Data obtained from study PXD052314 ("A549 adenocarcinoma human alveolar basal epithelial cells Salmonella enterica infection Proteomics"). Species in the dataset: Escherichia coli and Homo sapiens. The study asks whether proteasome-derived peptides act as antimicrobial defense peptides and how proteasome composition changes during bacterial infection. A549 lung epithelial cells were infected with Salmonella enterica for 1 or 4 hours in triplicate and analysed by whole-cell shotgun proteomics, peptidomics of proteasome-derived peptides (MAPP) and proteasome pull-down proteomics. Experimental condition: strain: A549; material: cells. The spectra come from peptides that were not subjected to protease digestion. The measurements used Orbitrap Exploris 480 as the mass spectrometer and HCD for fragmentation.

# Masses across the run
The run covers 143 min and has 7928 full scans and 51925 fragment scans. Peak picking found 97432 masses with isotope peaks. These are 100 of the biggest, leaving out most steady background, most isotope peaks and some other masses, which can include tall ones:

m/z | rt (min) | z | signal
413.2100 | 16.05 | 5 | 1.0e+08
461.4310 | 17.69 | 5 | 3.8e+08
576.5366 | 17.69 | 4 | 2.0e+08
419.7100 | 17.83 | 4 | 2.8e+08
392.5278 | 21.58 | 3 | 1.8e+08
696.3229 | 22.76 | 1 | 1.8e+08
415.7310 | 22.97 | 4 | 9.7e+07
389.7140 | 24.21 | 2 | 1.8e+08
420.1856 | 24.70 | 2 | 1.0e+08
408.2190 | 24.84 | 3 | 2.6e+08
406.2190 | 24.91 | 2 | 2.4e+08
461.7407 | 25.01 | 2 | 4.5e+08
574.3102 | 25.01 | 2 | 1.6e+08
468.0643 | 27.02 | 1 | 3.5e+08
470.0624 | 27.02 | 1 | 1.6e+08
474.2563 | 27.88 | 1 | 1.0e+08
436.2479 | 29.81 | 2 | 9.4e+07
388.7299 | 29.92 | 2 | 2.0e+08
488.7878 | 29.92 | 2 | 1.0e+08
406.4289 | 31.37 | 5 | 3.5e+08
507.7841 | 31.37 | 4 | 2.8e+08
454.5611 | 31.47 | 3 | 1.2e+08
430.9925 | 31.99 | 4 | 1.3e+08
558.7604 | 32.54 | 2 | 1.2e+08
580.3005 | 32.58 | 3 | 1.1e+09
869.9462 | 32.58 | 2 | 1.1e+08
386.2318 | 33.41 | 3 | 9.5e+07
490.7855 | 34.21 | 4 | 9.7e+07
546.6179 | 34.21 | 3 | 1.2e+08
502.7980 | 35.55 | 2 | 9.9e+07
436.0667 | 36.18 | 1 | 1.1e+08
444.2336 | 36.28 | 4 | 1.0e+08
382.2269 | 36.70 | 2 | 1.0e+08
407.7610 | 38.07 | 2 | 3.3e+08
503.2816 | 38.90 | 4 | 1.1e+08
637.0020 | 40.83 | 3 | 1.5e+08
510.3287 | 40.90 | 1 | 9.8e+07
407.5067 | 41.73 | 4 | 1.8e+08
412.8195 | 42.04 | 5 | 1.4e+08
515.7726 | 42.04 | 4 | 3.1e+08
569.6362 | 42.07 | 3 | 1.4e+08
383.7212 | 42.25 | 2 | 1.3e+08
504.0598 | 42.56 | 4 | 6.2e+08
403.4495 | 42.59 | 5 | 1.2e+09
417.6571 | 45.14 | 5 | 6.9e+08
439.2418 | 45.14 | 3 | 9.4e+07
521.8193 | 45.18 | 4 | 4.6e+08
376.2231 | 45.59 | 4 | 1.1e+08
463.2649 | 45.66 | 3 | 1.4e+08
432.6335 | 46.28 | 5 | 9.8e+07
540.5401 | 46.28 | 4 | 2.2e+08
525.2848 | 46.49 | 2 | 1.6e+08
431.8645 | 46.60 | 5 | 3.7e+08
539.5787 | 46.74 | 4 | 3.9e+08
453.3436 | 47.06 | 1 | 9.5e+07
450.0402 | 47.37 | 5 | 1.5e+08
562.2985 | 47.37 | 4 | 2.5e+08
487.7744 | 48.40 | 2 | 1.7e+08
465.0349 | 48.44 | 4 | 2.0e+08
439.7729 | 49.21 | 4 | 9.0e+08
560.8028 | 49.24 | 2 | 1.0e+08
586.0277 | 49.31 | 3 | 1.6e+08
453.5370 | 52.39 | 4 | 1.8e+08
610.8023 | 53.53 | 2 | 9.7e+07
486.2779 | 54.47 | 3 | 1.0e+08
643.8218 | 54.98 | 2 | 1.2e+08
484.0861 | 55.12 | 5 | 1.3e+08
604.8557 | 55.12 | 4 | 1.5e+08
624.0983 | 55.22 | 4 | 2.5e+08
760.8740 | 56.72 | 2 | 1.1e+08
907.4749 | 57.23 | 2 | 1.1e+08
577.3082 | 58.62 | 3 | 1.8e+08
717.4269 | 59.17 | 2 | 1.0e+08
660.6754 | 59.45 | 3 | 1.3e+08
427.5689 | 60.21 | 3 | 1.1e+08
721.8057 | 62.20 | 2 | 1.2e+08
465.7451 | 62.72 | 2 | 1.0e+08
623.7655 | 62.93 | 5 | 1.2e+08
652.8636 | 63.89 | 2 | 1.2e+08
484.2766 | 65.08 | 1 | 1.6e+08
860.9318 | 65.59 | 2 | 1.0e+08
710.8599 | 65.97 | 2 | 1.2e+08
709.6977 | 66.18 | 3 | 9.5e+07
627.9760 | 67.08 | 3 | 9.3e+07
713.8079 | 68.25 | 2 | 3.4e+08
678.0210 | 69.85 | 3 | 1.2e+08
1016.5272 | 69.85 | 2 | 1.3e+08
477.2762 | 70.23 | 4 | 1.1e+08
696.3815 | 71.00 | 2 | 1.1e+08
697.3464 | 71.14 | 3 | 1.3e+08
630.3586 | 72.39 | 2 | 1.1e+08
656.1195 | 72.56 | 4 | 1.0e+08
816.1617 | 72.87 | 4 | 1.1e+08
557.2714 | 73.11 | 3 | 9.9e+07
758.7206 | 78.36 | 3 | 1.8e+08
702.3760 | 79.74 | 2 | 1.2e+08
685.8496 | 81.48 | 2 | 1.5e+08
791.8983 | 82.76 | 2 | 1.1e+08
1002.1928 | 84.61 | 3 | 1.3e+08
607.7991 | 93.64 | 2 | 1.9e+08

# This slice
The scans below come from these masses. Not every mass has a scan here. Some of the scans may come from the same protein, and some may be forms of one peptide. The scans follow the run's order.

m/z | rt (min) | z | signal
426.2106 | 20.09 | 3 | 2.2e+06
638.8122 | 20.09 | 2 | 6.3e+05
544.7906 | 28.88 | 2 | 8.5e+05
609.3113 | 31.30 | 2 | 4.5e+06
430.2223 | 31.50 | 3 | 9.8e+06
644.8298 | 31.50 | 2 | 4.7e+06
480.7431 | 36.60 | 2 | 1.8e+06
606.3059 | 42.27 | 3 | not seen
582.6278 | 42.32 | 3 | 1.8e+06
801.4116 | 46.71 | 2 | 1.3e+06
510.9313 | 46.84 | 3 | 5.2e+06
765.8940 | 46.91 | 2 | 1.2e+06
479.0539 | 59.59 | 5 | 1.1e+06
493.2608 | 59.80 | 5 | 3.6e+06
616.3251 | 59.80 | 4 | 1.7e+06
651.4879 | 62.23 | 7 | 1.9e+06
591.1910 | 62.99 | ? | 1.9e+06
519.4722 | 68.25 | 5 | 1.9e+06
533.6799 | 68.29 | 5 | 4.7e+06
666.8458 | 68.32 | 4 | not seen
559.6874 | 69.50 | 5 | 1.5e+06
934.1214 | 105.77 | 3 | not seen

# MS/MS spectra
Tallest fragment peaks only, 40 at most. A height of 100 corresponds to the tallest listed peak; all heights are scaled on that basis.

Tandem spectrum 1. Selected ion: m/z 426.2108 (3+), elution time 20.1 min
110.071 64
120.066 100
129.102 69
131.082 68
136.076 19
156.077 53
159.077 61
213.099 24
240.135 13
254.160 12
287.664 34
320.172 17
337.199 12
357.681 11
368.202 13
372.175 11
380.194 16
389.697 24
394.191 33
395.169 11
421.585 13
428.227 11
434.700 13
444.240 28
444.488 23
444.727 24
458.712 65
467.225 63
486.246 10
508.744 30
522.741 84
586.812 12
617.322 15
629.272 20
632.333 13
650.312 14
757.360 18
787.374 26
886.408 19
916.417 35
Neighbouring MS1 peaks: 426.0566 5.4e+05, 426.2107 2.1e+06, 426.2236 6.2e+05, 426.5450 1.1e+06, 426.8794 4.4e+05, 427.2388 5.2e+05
Plausible peptides:
- SAEKAYHEQLT [0.99]
Explained peaks: {"y1": 120.066, "b9²⁺": 522.741, "a2": 131.082, "b8²⁺": 458.712, "Imm-H": 110.071, "b2": 159.077, "b8": 916.417, "b7²⁺": 394.191, "b7": 787.374, "Imm-Y": 136.076, "b6": 650.312, "HEQ internal": 395.169, "y8-H2O²⁺": 486.246}

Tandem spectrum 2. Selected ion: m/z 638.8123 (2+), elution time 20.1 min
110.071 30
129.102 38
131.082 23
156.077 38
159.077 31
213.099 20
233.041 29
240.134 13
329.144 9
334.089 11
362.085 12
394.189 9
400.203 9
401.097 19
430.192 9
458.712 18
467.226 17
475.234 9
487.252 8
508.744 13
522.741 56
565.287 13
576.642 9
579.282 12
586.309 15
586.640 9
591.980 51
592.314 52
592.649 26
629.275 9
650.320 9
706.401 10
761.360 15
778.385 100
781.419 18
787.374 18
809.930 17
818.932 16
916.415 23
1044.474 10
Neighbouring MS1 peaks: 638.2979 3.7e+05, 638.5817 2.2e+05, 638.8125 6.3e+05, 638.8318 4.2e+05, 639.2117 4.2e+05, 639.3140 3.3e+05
Same neutral mass as scan 1, in a different charge state and at about the same time. Recurring here: scan 1's b2, b6, b7, b7²⁺, b8, b8²⁺ and b9²⁺.
Plausible peptides:
- SAEKAYHEQLT [0.99]
Explained peaks: {"b9²⁺": 522.741, "b2": 159.077, "Imm-H": 110.071, "a2": 131.082, "b8": 916.415, "b8²⁺": 458.712, "b7": 787.374, "b10²⁺": 579.282, "b9": 1044.474, "b7²⁺": 394.189, "b6": 650.320, "b5": 487.252}

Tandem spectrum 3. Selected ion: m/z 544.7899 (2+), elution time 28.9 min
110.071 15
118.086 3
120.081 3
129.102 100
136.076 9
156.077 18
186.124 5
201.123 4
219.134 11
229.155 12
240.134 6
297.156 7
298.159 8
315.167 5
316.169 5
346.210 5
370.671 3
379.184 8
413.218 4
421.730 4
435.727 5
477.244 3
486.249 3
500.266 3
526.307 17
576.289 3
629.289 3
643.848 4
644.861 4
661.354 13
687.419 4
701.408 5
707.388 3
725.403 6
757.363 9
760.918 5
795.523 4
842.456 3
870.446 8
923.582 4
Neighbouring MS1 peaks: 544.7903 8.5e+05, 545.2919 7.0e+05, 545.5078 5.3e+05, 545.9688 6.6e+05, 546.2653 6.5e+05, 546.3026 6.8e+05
Plausible peptides:
- KAYHEQLTV [0.99]
Explained peaks: {"Imm-H": 110.071, "y2": 219.134, "b6": 757.363, "Imm-Y": 136.076, "b7": 870.446, "b6²⁺": 379.184, "b7²⁺": 435.727, "y2-H2O": 201.123, "b8-H2O²⁺": 477.244, "b4": 500.266, "b8²⁺": 486.249, "y1": 118.086, "b6-NH3²⁺": 370.671, "a7": 842.456}

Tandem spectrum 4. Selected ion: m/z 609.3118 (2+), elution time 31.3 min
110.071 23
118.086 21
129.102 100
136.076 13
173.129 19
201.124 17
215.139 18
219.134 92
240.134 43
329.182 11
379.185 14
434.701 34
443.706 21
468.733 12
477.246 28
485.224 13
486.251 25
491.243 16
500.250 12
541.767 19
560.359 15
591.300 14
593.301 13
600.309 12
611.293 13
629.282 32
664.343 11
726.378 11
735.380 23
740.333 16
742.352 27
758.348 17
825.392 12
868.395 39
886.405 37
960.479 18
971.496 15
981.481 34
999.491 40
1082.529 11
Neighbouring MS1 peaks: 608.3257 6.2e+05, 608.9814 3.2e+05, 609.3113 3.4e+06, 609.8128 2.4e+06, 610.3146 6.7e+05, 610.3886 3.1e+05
Against scan 3, this peptide measures about 129.04 Da heavier. Recurring here: that scan's y1 and y2. Moved by the same mass, divided by the ion's charge: scan 3's b6 to 886.405 (b7 here), b6²⁺ to 443.706 (b7²⁺ here), b7 to 999.491 (b8 here), b7²⁺ to 500.250 (b8²⁺ here).
Plausible peptides:
- EKAYHEQLTV [0.99]
Explained peaks: {"y2": 219.134, "b2-H2O": 240.134, "b8": 999.491, "b7-H2O": 868.395, "b7": 886.405, "b7-H2O²⁺": 434.701, "b8-H2O": 981.481, "Imm-H": 110.071, "b7²⁺": 443.706, "y1": 118.086, "b9-H2O²⁺": 541.767, "LT internal": 215.139, "y8": 960.479, "b6": 758.348, "y2-H2O": 201.124, "b8-H2O²⁺": 491.243, "b6-H2O": 740.333, "a8": 971.496, "b5-H2O": 611.293, "Imm-Y": 136.076, "p-H2O²⁺": 600.309, "b8²⁺": 500.250, "b9-H2O": 1082.529, "b3": 329.182, "y6": 726.378}

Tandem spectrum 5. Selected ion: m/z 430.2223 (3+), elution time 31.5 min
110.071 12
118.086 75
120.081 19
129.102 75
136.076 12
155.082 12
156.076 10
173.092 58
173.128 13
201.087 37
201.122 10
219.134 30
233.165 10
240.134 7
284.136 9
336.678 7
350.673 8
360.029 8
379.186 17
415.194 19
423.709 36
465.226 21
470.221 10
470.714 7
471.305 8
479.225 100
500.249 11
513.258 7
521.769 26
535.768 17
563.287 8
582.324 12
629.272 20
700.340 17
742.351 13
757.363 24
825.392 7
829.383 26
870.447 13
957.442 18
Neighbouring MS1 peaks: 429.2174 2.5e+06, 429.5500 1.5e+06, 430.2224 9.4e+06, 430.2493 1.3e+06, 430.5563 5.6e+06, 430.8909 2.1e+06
Compared with scan 4, this peptide measures about 71.04 Da heavier. Shared peaks include scan 4's y1 and y2. Shifted by that mass, divided by the ion's charge: that scan's b6 to 829.383 (b7 here), b7 to 957.442 (b8 here), b7²⁺ to 479.225 (b8²⁺ here), b8²⁺ to 535.768 (b9²⁺ here).
Plausible peptides:
- AEKAYHEQLTV [0.99]
Explained peaks: {"b8²⁺": 479.225, "y1": 118.086, "a2": 173.092, "b2": 201.087, "y2": 219.134, "b7": 829.383, "b7²⁺": 415.194, "b8": 957.442, "b9²⁺": 535.768, "b6": 700.340, "Imm-H": 110.071, "Imm-Y": 136.076, "b8-H2O²⁺": 470.221, "y2-H2O": 201.122, "b6²⁺": 350.673, "b5": 563.287, "b8-NH3²⁺": 470.714}

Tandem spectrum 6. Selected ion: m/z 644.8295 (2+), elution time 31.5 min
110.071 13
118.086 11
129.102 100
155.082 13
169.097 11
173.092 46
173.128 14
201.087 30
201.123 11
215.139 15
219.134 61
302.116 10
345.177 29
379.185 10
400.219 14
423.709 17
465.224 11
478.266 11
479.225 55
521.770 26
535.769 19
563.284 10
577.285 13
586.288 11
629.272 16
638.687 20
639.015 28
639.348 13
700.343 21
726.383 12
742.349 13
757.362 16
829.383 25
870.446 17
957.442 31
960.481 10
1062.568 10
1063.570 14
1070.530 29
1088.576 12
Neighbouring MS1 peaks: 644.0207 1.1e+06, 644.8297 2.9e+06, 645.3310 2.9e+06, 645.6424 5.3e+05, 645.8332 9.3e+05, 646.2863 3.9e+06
Same neutral mass as scan 5, in a different charge state and at about the same time. Shared peaks include scan 5's b5, b6, b7, b8, b8²⁺, b9²⁺, y1 and y2.
Plausible peptides:
- AEKAYHEQLTV [0.99]
Explained peaks: {"y2": 219.134, "b8²⁺": 479.225, "a2": 173.092, "b8": 957.442, "b2": 201.087, "b9": 1070.530, "b7": 829.383, "b6": 700.343, "b9²⁺": 535.769, "LT internal": 215.139, "b4": 400.219, "Imm-H": 110.071, "b10-H2O²⁺": 577.285, "y6": 726.383, "y9": 1088.576, "b10²⁺": 586.288, "y1": 118.086, "y2-H2O": 201.123, "y8": 960.481, "b5": 563.284}

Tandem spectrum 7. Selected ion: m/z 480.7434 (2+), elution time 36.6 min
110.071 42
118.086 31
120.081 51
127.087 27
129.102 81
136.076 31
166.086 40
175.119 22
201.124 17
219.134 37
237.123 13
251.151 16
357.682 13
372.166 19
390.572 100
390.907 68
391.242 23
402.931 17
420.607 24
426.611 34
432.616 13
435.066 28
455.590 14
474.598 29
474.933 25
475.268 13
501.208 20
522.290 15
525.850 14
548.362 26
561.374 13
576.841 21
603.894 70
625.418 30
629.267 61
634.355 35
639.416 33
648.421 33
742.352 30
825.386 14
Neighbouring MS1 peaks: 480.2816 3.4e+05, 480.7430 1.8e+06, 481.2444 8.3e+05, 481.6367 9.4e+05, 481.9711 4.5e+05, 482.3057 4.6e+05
Against scan 3, the neutral mass is about 128.09 Da lighter. Recurring here: scan 3's y1 and y2. Shifted by that mass: scan 3's b4 to 372.166 (b3 here), b6 to 629.267 (b5 here), b7 to 742.352 (b6 here).
Plausible peptides:
- AYHEQLTV [0.95]
Explained peaks: {"b5": 629.267, "Imm-H": 110.071, "y2": 219.134, "y1": 118.086, "Imm-Y": 136.076, "b6": 742.352, "b4": 501.208, "b3": 372.166, "y2-H2O": 201.124, "b7-H2O": 825.386}

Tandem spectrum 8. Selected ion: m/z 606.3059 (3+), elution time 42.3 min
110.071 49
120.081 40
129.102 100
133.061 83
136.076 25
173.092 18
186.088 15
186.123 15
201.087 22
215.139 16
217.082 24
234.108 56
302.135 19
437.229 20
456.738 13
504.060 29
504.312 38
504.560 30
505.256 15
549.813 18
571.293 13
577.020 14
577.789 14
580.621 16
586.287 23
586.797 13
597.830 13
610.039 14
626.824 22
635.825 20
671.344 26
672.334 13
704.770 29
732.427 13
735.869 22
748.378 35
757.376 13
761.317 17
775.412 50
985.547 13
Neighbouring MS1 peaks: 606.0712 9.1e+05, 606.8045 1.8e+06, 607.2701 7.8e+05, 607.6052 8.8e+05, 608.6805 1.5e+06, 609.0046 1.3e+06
Plausible peptides:
- AEKAYHEQLTVAEITN [0.90]
Explained peaks: {"y1": 133.061, "y2": 234.108, "Imm-H": 110.071, "b12²⁺": 671.344, "Imm-Y": 136.076, "y2-NH3": 217.082, "b10²⁺": 586.287, "b13²⁺": 735.869, "b11-H2O²⁺": 626.824, "b2": 201.087, "b11²⁺": 635.825, "a2": 173.092}

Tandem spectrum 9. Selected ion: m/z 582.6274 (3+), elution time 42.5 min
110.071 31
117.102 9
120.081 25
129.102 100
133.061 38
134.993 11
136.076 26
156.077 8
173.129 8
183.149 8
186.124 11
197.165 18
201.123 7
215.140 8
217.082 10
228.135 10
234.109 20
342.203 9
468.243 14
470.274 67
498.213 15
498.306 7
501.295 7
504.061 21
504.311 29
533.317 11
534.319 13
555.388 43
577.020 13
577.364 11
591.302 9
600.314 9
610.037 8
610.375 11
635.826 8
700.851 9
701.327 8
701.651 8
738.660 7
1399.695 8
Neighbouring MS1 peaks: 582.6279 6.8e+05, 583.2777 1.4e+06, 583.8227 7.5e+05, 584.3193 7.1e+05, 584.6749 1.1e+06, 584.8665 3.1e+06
Against scan 8, the neutral mass is about 71.04 Da lighter. The peaks in common include that scan's y1 and y2. Shifted by that mass, divided by the ion's charge: that scan's b12²⁺ to 635.826 (b11²⁺ here).
Plausible peptides:
- EKAYHEQLTVAEITN [0.90]
Explained peaks: {"y1": 133.061, "Imm-H": 110.071, "Imm-Y": 136.076, "y2": 234.109, "y2-NH3": 217.082, "b10-H2O²⁺": 591.302, "b12": 1399.695, "b11²⁺": 635.826}

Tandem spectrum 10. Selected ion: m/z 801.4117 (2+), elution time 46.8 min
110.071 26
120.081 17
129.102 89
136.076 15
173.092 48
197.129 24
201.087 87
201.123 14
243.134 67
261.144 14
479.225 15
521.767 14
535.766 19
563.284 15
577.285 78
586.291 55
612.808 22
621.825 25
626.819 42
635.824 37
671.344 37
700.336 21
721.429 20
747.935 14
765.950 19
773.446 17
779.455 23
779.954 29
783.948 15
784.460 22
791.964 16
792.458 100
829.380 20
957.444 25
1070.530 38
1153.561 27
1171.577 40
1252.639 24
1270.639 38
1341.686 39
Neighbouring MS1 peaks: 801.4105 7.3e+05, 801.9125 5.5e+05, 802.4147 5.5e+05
Relative to scan 8, the neutral mass is about 215.09 Da lighter. The peaks in common include scan 8's b2, b10²⁺, b11²⁺ and b12²⁺.
Plausible peptides:
- AEKAYHEQLTVAEI [0.99]
Explained peaks: {"b2": 201.087, "b10-H2O²⁺": 577.285, "y2-H2O": 243.134, "b10²⁺": 586.291, "a2": 173.092, "b11-H2O²⁺": 626.819, "b10": 1171.577, "b12": 1341.686, "b9": 1070.530, "b11": 1270.639, "b12²⁺": 671.344, "b11²⁺": 635.824, "b10-H2O": 1153.561, "Imm-H": 110.071, "b8": 957.444, "b11-H2O": 1252.639, "b6": 700.336, "b7": 829.380, "b9²⁺": 535.766, "y7": 773.446, "b8²⁺": 479.225, "Imm-Y": 136.076, "b5": 563.284, "y2": 261.144, "TV internal": 201.123}

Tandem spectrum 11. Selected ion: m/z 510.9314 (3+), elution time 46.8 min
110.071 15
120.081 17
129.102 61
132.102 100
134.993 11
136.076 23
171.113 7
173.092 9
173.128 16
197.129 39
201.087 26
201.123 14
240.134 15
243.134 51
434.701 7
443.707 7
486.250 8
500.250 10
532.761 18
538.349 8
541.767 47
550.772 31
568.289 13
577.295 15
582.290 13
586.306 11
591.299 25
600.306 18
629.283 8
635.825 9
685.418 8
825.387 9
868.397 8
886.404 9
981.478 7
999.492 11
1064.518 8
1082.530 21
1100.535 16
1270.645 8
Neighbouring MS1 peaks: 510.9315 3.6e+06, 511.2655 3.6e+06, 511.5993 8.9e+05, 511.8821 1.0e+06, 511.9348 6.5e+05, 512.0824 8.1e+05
Against scan 10, the neutral mass is about 71.04 Da lighter. Shifted by that mass, divided by the ion's charge: scan 10's b8 to 886.404 (b7 here), b8²⁺ to 443.707 (b7²⁺ here), b9 to 999.492 (b8 here), b9²⁺ to 500.250 (b8²⁺ here), b10 to 1100.535 (b9 here).
Plausible peptides:
- EKAYHEQLTVAEI [0.99]
Explained peaks: {"y1": 132.102, "y2-H2O": 243.134, "b9-H2O²⁺": 541.767, "b9²⁺": 550.772, "AE internal": 201.087, "b10-H2O²⁺": 591.299, "Imm-Y": 136.076, "b9-H2O": 1082.530, "b10²⁺": 600.306, "TV-CO internal": 173.128, "b9": 1100.535, "Imm-H": 110.071, "b2-H2O": 240.134, "TV internal": 201.123, "b8": 999.492, "b8²⁺": 500.250, "AE-CO internal": 173.092, "b7": 886.404, "b11²⁺": 635.825, "b7-H2O": 868.397, "b11": 1270.645, "VA internal": 171.113, "b8-H2O": 981.478, "b7-H2O²⁺": 434.701, "b7²⁺": 443.707}

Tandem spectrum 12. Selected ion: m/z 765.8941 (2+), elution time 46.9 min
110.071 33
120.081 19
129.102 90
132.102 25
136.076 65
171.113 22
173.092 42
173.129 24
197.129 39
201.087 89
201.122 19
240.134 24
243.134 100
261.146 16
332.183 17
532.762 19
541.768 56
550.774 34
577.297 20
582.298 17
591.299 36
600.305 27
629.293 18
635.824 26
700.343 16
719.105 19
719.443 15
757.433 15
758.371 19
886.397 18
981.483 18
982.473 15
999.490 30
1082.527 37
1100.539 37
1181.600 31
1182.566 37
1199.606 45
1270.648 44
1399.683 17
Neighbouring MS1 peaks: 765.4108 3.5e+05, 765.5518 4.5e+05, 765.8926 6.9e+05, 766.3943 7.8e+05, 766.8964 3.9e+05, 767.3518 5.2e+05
The same neutral mass as scan 11, at another charge and at about the same time. Recurring here: scan 11's b7, b8, b9, b9²⁺, b10²⁺, b11, b11²⁺ and y1.
Plausible peptides:
- EKAYHEQLTVAEI [0.99]
Explained peaks: {"y2-H2O": 243.134, "AE internal": 201.087, "Imm-Y": 136.076, "b9-H2O²⁺": 541.768, "b10": 1199.606, "b11": 1270.648, "AE-CO internal": 173.092, "b9": 1100.539, "b9-H2O": 1082.527, "b10-NH3": 1182.566, "b10-H2O²⁺": 591.299, "b9²⁺": 550.774, "Imm-H": 110.071, "b10-H2O": 1181.600, "b8": 999.490, "b10²⁺": 600.305, "b11²⁺": 635.824, "y1": 132.102, "b2-H2O": 240.134, "TV-CO internal": 173.129, "VA internal": 171.113, "TV internal": 201.122, "b7": 886.397, "b8-H2O": 981.483, "y3": 332.183, "b12": 1399.683, "y2": 261.146, "b12²⁺": 700.343, "b8-NH3": 982.473}

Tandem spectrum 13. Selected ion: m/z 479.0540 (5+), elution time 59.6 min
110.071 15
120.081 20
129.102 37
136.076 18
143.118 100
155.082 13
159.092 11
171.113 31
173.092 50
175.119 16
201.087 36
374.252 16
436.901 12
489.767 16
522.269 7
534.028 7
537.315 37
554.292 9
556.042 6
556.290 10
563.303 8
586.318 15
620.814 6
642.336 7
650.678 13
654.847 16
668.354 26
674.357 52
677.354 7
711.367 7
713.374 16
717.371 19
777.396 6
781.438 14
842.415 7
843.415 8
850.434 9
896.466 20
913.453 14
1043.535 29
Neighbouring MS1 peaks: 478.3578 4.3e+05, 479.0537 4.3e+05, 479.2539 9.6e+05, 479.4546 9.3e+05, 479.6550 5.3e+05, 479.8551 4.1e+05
Plausible peptides:
- AVAEAWARLDHKFDLMYAKR [0.99]
Explained peaks: {"a2": 143.118, "y16³⁺": 674.357, "AE-CO internal": 173.092, "y4": 537.315, "AE internal": 201.087, "b2": 171.113, "y8": 1043.535, "y5": 668.354, "Imm-F": 120.081, "y7": 896.466, "y17³⁺": 717.371, "Imm-Y": 136.076, "y10²⁺": 654.847, "y3": 374.252, "y1": 175.119, "Imm-H": 110.071, "y9²⁺": 586.318, "y6": 781.438, "y15³⁺": 650.678, "y10³⁺": 436.901, "Imm-W": 159.092, "y8²⁺": 522.269}

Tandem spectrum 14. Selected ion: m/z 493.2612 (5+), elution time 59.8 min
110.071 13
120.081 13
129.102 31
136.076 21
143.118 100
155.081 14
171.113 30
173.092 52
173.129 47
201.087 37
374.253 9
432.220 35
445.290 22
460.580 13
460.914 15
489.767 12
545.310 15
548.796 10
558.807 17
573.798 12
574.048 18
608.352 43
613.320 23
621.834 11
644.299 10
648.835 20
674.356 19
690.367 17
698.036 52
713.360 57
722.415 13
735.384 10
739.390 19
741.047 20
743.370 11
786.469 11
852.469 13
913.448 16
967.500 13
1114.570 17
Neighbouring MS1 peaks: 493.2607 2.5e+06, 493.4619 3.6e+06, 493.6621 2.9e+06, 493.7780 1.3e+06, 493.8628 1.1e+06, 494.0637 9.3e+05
Relative to scan 13, this peptide measures about 71.04 Da heavier. Shared peaks include that scan's b2. Shifted by that mass: that scan's y3 to 445.290 (y4 here), y4 to 608.352 (y5 here), y5 to 739.390 (y6 here), y6 to 852.469 (y7 here), y7 to 967.500 (y8 here).
Plausible peptides:
- AVAEAWARLDHKFDLMYAKRA [0.99]
Explained peaks: {"a2": 143.118, "AE-CO internal": 173.092, "y17³⁺": 698.036, "y5": 608.352, "AE internal": 201.087, "b2": 171.113, "y10-NH3²⁺": 613.320, "y4": 445.290, "Imm-Y": 136.076, "y18³⁺": 741.047, "y6": 739.390, "y16³⁺": 674.356, "y9": 1114.570, "y11²⁺": 690.367, "y11³⁺ isotope": 460.914, "y8": 967.500, "Imm-H": 110.071, "y11³⁺": 460.580, "Imm-F": 120.081, "y7": 852.469, "y10²⁺": 621.834, "y3": 374.253}

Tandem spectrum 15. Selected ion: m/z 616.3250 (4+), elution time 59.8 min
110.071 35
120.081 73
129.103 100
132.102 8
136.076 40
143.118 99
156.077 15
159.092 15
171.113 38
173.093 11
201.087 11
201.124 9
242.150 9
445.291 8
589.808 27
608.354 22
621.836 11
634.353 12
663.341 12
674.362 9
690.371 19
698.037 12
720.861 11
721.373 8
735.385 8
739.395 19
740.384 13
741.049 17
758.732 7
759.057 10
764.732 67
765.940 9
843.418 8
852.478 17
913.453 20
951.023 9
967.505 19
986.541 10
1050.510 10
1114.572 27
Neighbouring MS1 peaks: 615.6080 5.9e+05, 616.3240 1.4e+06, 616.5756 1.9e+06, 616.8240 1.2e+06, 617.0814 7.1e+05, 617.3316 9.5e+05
Same neutral mass as scan 14, at another charge and at about the same time. The peaks in common include scan 14's y7, y8, y9, y10²⁺, y11²⁺, y16³⁺, y17³⁺ and y18³⁺.
Plausible peptides:
- AVAEAWARLDHKFDLMYAKRA [0.99]
Explained peaks: {"a2": 143.118, "Imm-F": 120.081, "y19³⁺": 764.732, "Imm-Y": 136.076, "b2": 171.113, "Imm-H": 110.071, "y9": 1114.572, "y5": 608.354, "y11²⁺": 690.371, "y6": 739.395, "y8": 967.505, "y18³⁺": 741.049, "y7": 852.478, "Imm-W": 159.092, "y17³⁺": 698.037, "AE-CO internal": 173.093, "y10²⁺": 621.836, "AE internal": 201.087, "y16³⁺": 674.362, "b3": 242.150, "y4": 445.291}

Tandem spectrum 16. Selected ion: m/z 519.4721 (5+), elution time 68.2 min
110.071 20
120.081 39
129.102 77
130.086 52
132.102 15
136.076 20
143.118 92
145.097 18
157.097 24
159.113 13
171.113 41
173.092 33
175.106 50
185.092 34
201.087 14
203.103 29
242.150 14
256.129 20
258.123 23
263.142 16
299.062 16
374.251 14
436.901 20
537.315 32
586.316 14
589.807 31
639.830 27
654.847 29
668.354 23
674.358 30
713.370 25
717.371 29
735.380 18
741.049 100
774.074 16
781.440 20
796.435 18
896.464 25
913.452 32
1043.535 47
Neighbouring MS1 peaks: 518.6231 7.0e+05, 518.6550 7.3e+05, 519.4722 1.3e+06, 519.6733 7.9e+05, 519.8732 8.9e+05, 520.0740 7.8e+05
Against scan 13, the neutral mass is about 202.09 Da heavier. Recurring here: that scan's y6, y7, y8, y9²⁺, y10²⁺, y10³⁺, y16³⁺ and y17³⁺.
Plausible peptides:
- TTAVAEAWARLDHKFDLMYAKR [0.99]
Explained peaks: {"y18³⁺": 741.049, "AV-CO internal": 143.118, "a2": 175.106, "y8": 1043.535, "AV internal": 171.113, "Imm-F": 120.081, "b2-H2O": 185.092, "TA internal": 173.092, "y4": 537.315, "y16³⁺": 674.358, "y10²⁺": 654.847, "b2": 203.103, "y17³⁺": 717.371, "y7": 896.464, "y5": 668.354, "AW internal": 258.123, "Imm-Y": 136.076, "b3-H2O": 256.129, "Imm-H": 110.071, "y10³⁺": 436.901, "y6": 781.440, "TA-CO internal": 145.097, "y19³⁺": 774.074, "AE internal": 201.087, "y3": 374.251, "y9²⁺": 586.316, "AVA internal": 242.150}

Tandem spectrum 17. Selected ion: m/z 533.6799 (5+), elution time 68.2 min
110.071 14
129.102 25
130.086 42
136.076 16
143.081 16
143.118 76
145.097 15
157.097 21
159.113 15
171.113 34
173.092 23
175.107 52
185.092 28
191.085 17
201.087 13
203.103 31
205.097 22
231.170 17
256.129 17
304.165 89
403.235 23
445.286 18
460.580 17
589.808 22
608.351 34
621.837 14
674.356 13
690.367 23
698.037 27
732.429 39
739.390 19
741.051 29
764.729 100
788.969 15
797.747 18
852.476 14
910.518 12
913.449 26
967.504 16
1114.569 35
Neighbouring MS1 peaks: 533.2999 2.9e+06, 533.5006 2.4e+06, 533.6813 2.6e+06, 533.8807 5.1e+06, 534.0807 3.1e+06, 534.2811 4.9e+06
Compared with scan 16, the neutral mass is about 71.04 Da heavier. Shared peaks include that scan's b2. Shifted by that mass: that scan's y3 to 445.286 (y4 here), y4 to 608.351 (y5 here), y5 to 739.390 (y6 here), y6 to 852.476 (y7 here), y7 to 967.504 (y8 here).
Plausible peptides:
- TTAVAEAWARLDHKFDLMYAKRA [0.99]
Explained peaks: {"y19³⁺": 764.729, "AV-CO internal": 143.118, "a2": 175.107, "y9": 1114.569, "y5": 608.351, "AV internal": 171.113, "b2": 203.103, "y18³⁺": 741.051, "b2-H2O": 185.092, "y17³⁺": 698.037, "TA internal": 173.092, "y11²⁺": 690.367, "y6": 739.390, "y4": 445.286, "y20³⁺": 797.747, "b3-H2O": 256.129, "y11³⁺": 460.580, "y8": 967.504, "Imm-Y": 136.076, "TA-CO internal": 145.097, "y7": 852.476, "y10²⁺": 621.837, "Imm-H": 110.071, "y16³⁺": 674.356, "AE internal": 201.087}

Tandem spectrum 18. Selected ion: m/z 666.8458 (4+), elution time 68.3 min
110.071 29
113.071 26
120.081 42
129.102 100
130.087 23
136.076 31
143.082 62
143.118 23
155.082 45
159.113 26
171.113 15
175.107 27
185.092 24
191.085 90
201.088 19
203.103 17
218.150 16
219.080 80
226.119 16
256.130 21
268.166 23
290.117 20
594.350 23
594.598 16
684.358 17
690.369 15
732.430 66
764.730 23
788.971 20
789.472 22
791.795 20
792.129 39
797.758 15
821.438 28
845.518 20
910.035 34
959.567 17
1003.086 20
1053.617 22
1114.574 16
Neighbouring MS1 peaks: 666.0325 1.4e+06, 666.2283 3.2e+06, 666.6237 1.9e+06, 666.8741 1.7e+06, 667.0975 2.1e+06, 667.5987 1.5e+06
Same neutral mass as scan 17, at another charge and at about the same time. Recurring here: scan 17's b2, y9, y11²⁺, y19³⁺ and y20³⁺.
Plausible peptides:
- TTAVAEAWARLDHKFDLMYAKRA [0.60]
Explained peaks: {"Imm-F": 120.081, "Imm-Y": 136.076, "Imm-H": 110.071, "y21³⁺": 821.438, "a2": 175.107, "b2-H2O": 185.092, "y19³⁺": 764.730, "b3-H2O": 256.130, "b2": 203.103, "y9": 1114.574, "y11²⁺": 690.369, "y20³⁺": 797.758}

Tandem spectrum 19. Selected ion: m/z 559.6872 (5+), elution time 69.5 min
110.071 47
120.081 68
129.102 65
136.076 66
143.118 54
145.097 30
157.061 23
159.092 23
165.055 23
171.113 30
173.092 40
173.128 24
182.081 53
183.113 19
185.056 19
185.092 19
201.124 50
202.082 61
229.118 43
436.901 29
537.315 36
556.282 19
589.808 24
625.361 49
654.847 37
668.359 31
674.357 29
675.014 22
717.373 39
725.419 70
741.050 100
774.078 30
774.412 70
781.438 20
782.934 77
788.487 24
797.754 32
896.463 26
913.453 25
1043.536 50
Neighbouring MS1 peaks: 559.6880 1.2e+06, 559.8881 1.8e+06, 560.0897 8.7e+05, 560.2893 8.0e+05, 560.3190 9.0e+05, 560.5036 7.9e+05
Compared with scan 16, the neutral mass is about 201.08 Da heavier. Recurring here: scan 16's y7, y8, y10²⁺, y10³⁺, y16³⁺, y17³⁺, y18³⁺ and y19³⁺.
Plausible peptides:
- SNTTAVAEAWARLDHKFDLMYAKR [0.99]
Explained peaks: {"y18³⁺": 741.050, "y19³⁺ isotope": 774.412, "Imm-F": 120.081, "Imm-Y": 136.076, "b2": 202.082, "AV-CO internal": 143.118, "y8": 1043.536, "LD-CO internal": 201.124, "Imm-H": 110.071, "LD internal": 229.118, "TA internal": 173.092, "y17³⁺": 717.373, "y10²⁺": 654.847, "y4": 537.315, "y20³⁺": 797.754, "y5": 668.359, "TA-CO internal": 145.097, "y19³⁺": 774.078, "AV internal": 171.113, "y16³⁺": 674.357, "y10³⁺": 436.901, "y7": 896.463, "Imm-W": 159.092, "y6": 781.438, "b2-NH3": 185.056, "p-NH3⁵⁺": 556.282}

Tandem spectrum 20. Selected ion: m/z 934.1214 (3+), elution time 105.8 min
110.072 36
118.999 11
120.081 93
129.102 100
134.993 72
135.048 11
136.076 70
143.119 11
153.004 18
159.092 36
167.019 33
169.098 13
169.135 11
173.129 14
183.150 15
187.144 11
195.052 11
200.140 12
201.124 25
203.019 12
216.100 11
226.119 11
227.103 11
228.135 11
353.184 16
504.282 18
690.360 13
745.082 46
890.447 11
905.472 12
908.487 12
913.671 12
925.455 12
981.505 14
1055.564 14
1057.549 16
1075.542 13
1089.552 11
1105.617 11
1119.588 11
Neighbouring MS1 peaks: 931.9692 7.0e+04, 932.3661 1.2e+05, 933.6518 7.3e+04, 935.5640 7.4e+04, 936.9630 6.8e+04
Plausible peptides: none found

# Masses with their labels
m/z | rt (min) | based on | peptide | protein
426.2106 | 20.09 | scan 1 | SAEKAYHEQLT | TUBA1C
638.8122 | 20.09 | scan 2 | SAEKAYHEQLT | TUBA1C
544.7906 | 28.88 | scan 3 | KAYHEQLTV | TUBA1C
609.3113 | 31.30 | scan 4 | EKAYHEQLTV | TUBA1C
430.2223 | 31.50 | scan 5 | AEKAYHEQLTV | TUBA1C
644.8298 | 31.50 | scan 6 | AEKAYHEQLTV | TUBA1C
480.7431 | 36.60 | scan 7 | AYHEQLTV | TUBA1C
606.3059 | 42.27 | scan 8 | AEKAYHEQLTVAEITN | TUBA1C
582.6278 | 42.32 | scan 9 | EKAYHEQLTVAEITN | TUBA1C
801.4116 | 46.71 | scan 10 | AEKAYHEQLTVAEI | TUBA1C
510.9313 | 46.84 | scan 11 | EKAYHEQLTVAEI | TUBA1C
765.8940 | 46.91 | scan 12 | EKAYHEQLTVAEI | TUBA1C
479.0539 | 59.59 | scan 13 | AVAEAWARLDHKFDLMYAKR | TUBA1C
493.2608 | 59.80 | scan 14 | AVAEAWARLDHKFDLMYAKRA | TUBA1C
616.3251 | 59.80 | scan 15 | AVAEAWARLDHKFDLMYAKRA | TUBA1C
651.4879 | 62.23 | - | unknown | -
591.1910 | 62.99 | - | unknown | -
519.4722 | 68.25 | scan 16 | TTAVAEAWARLDHKFDLMYAKR | TUBA1C
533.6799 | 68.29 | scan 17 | TTAVAEAWARLDHKFDLMYAKRA | TUBA1C
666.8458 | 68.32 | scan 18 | TTAVAEAWARLDHKFDLMYAKRA (uncertain) | TUBA1C, if the peptide is right
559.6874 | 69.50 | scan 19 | SNTTAVAEAWARLDHKFDLMYAKR | TUBA1C
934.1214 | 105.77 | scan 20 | unknown | -

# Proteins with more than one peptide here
- Scans 1, 2, 3, 4, 5, 6, 7, 8, 9, 10, 11, 12, 13, 14, 15, 16, 17 and 19: 14 peptides of Tubulin alpha-1C chain (TUBA1C, Q9BQE3). These scans cover residues 277-293 and 379-403 of its 449 residues. Scan 18 may belong here too.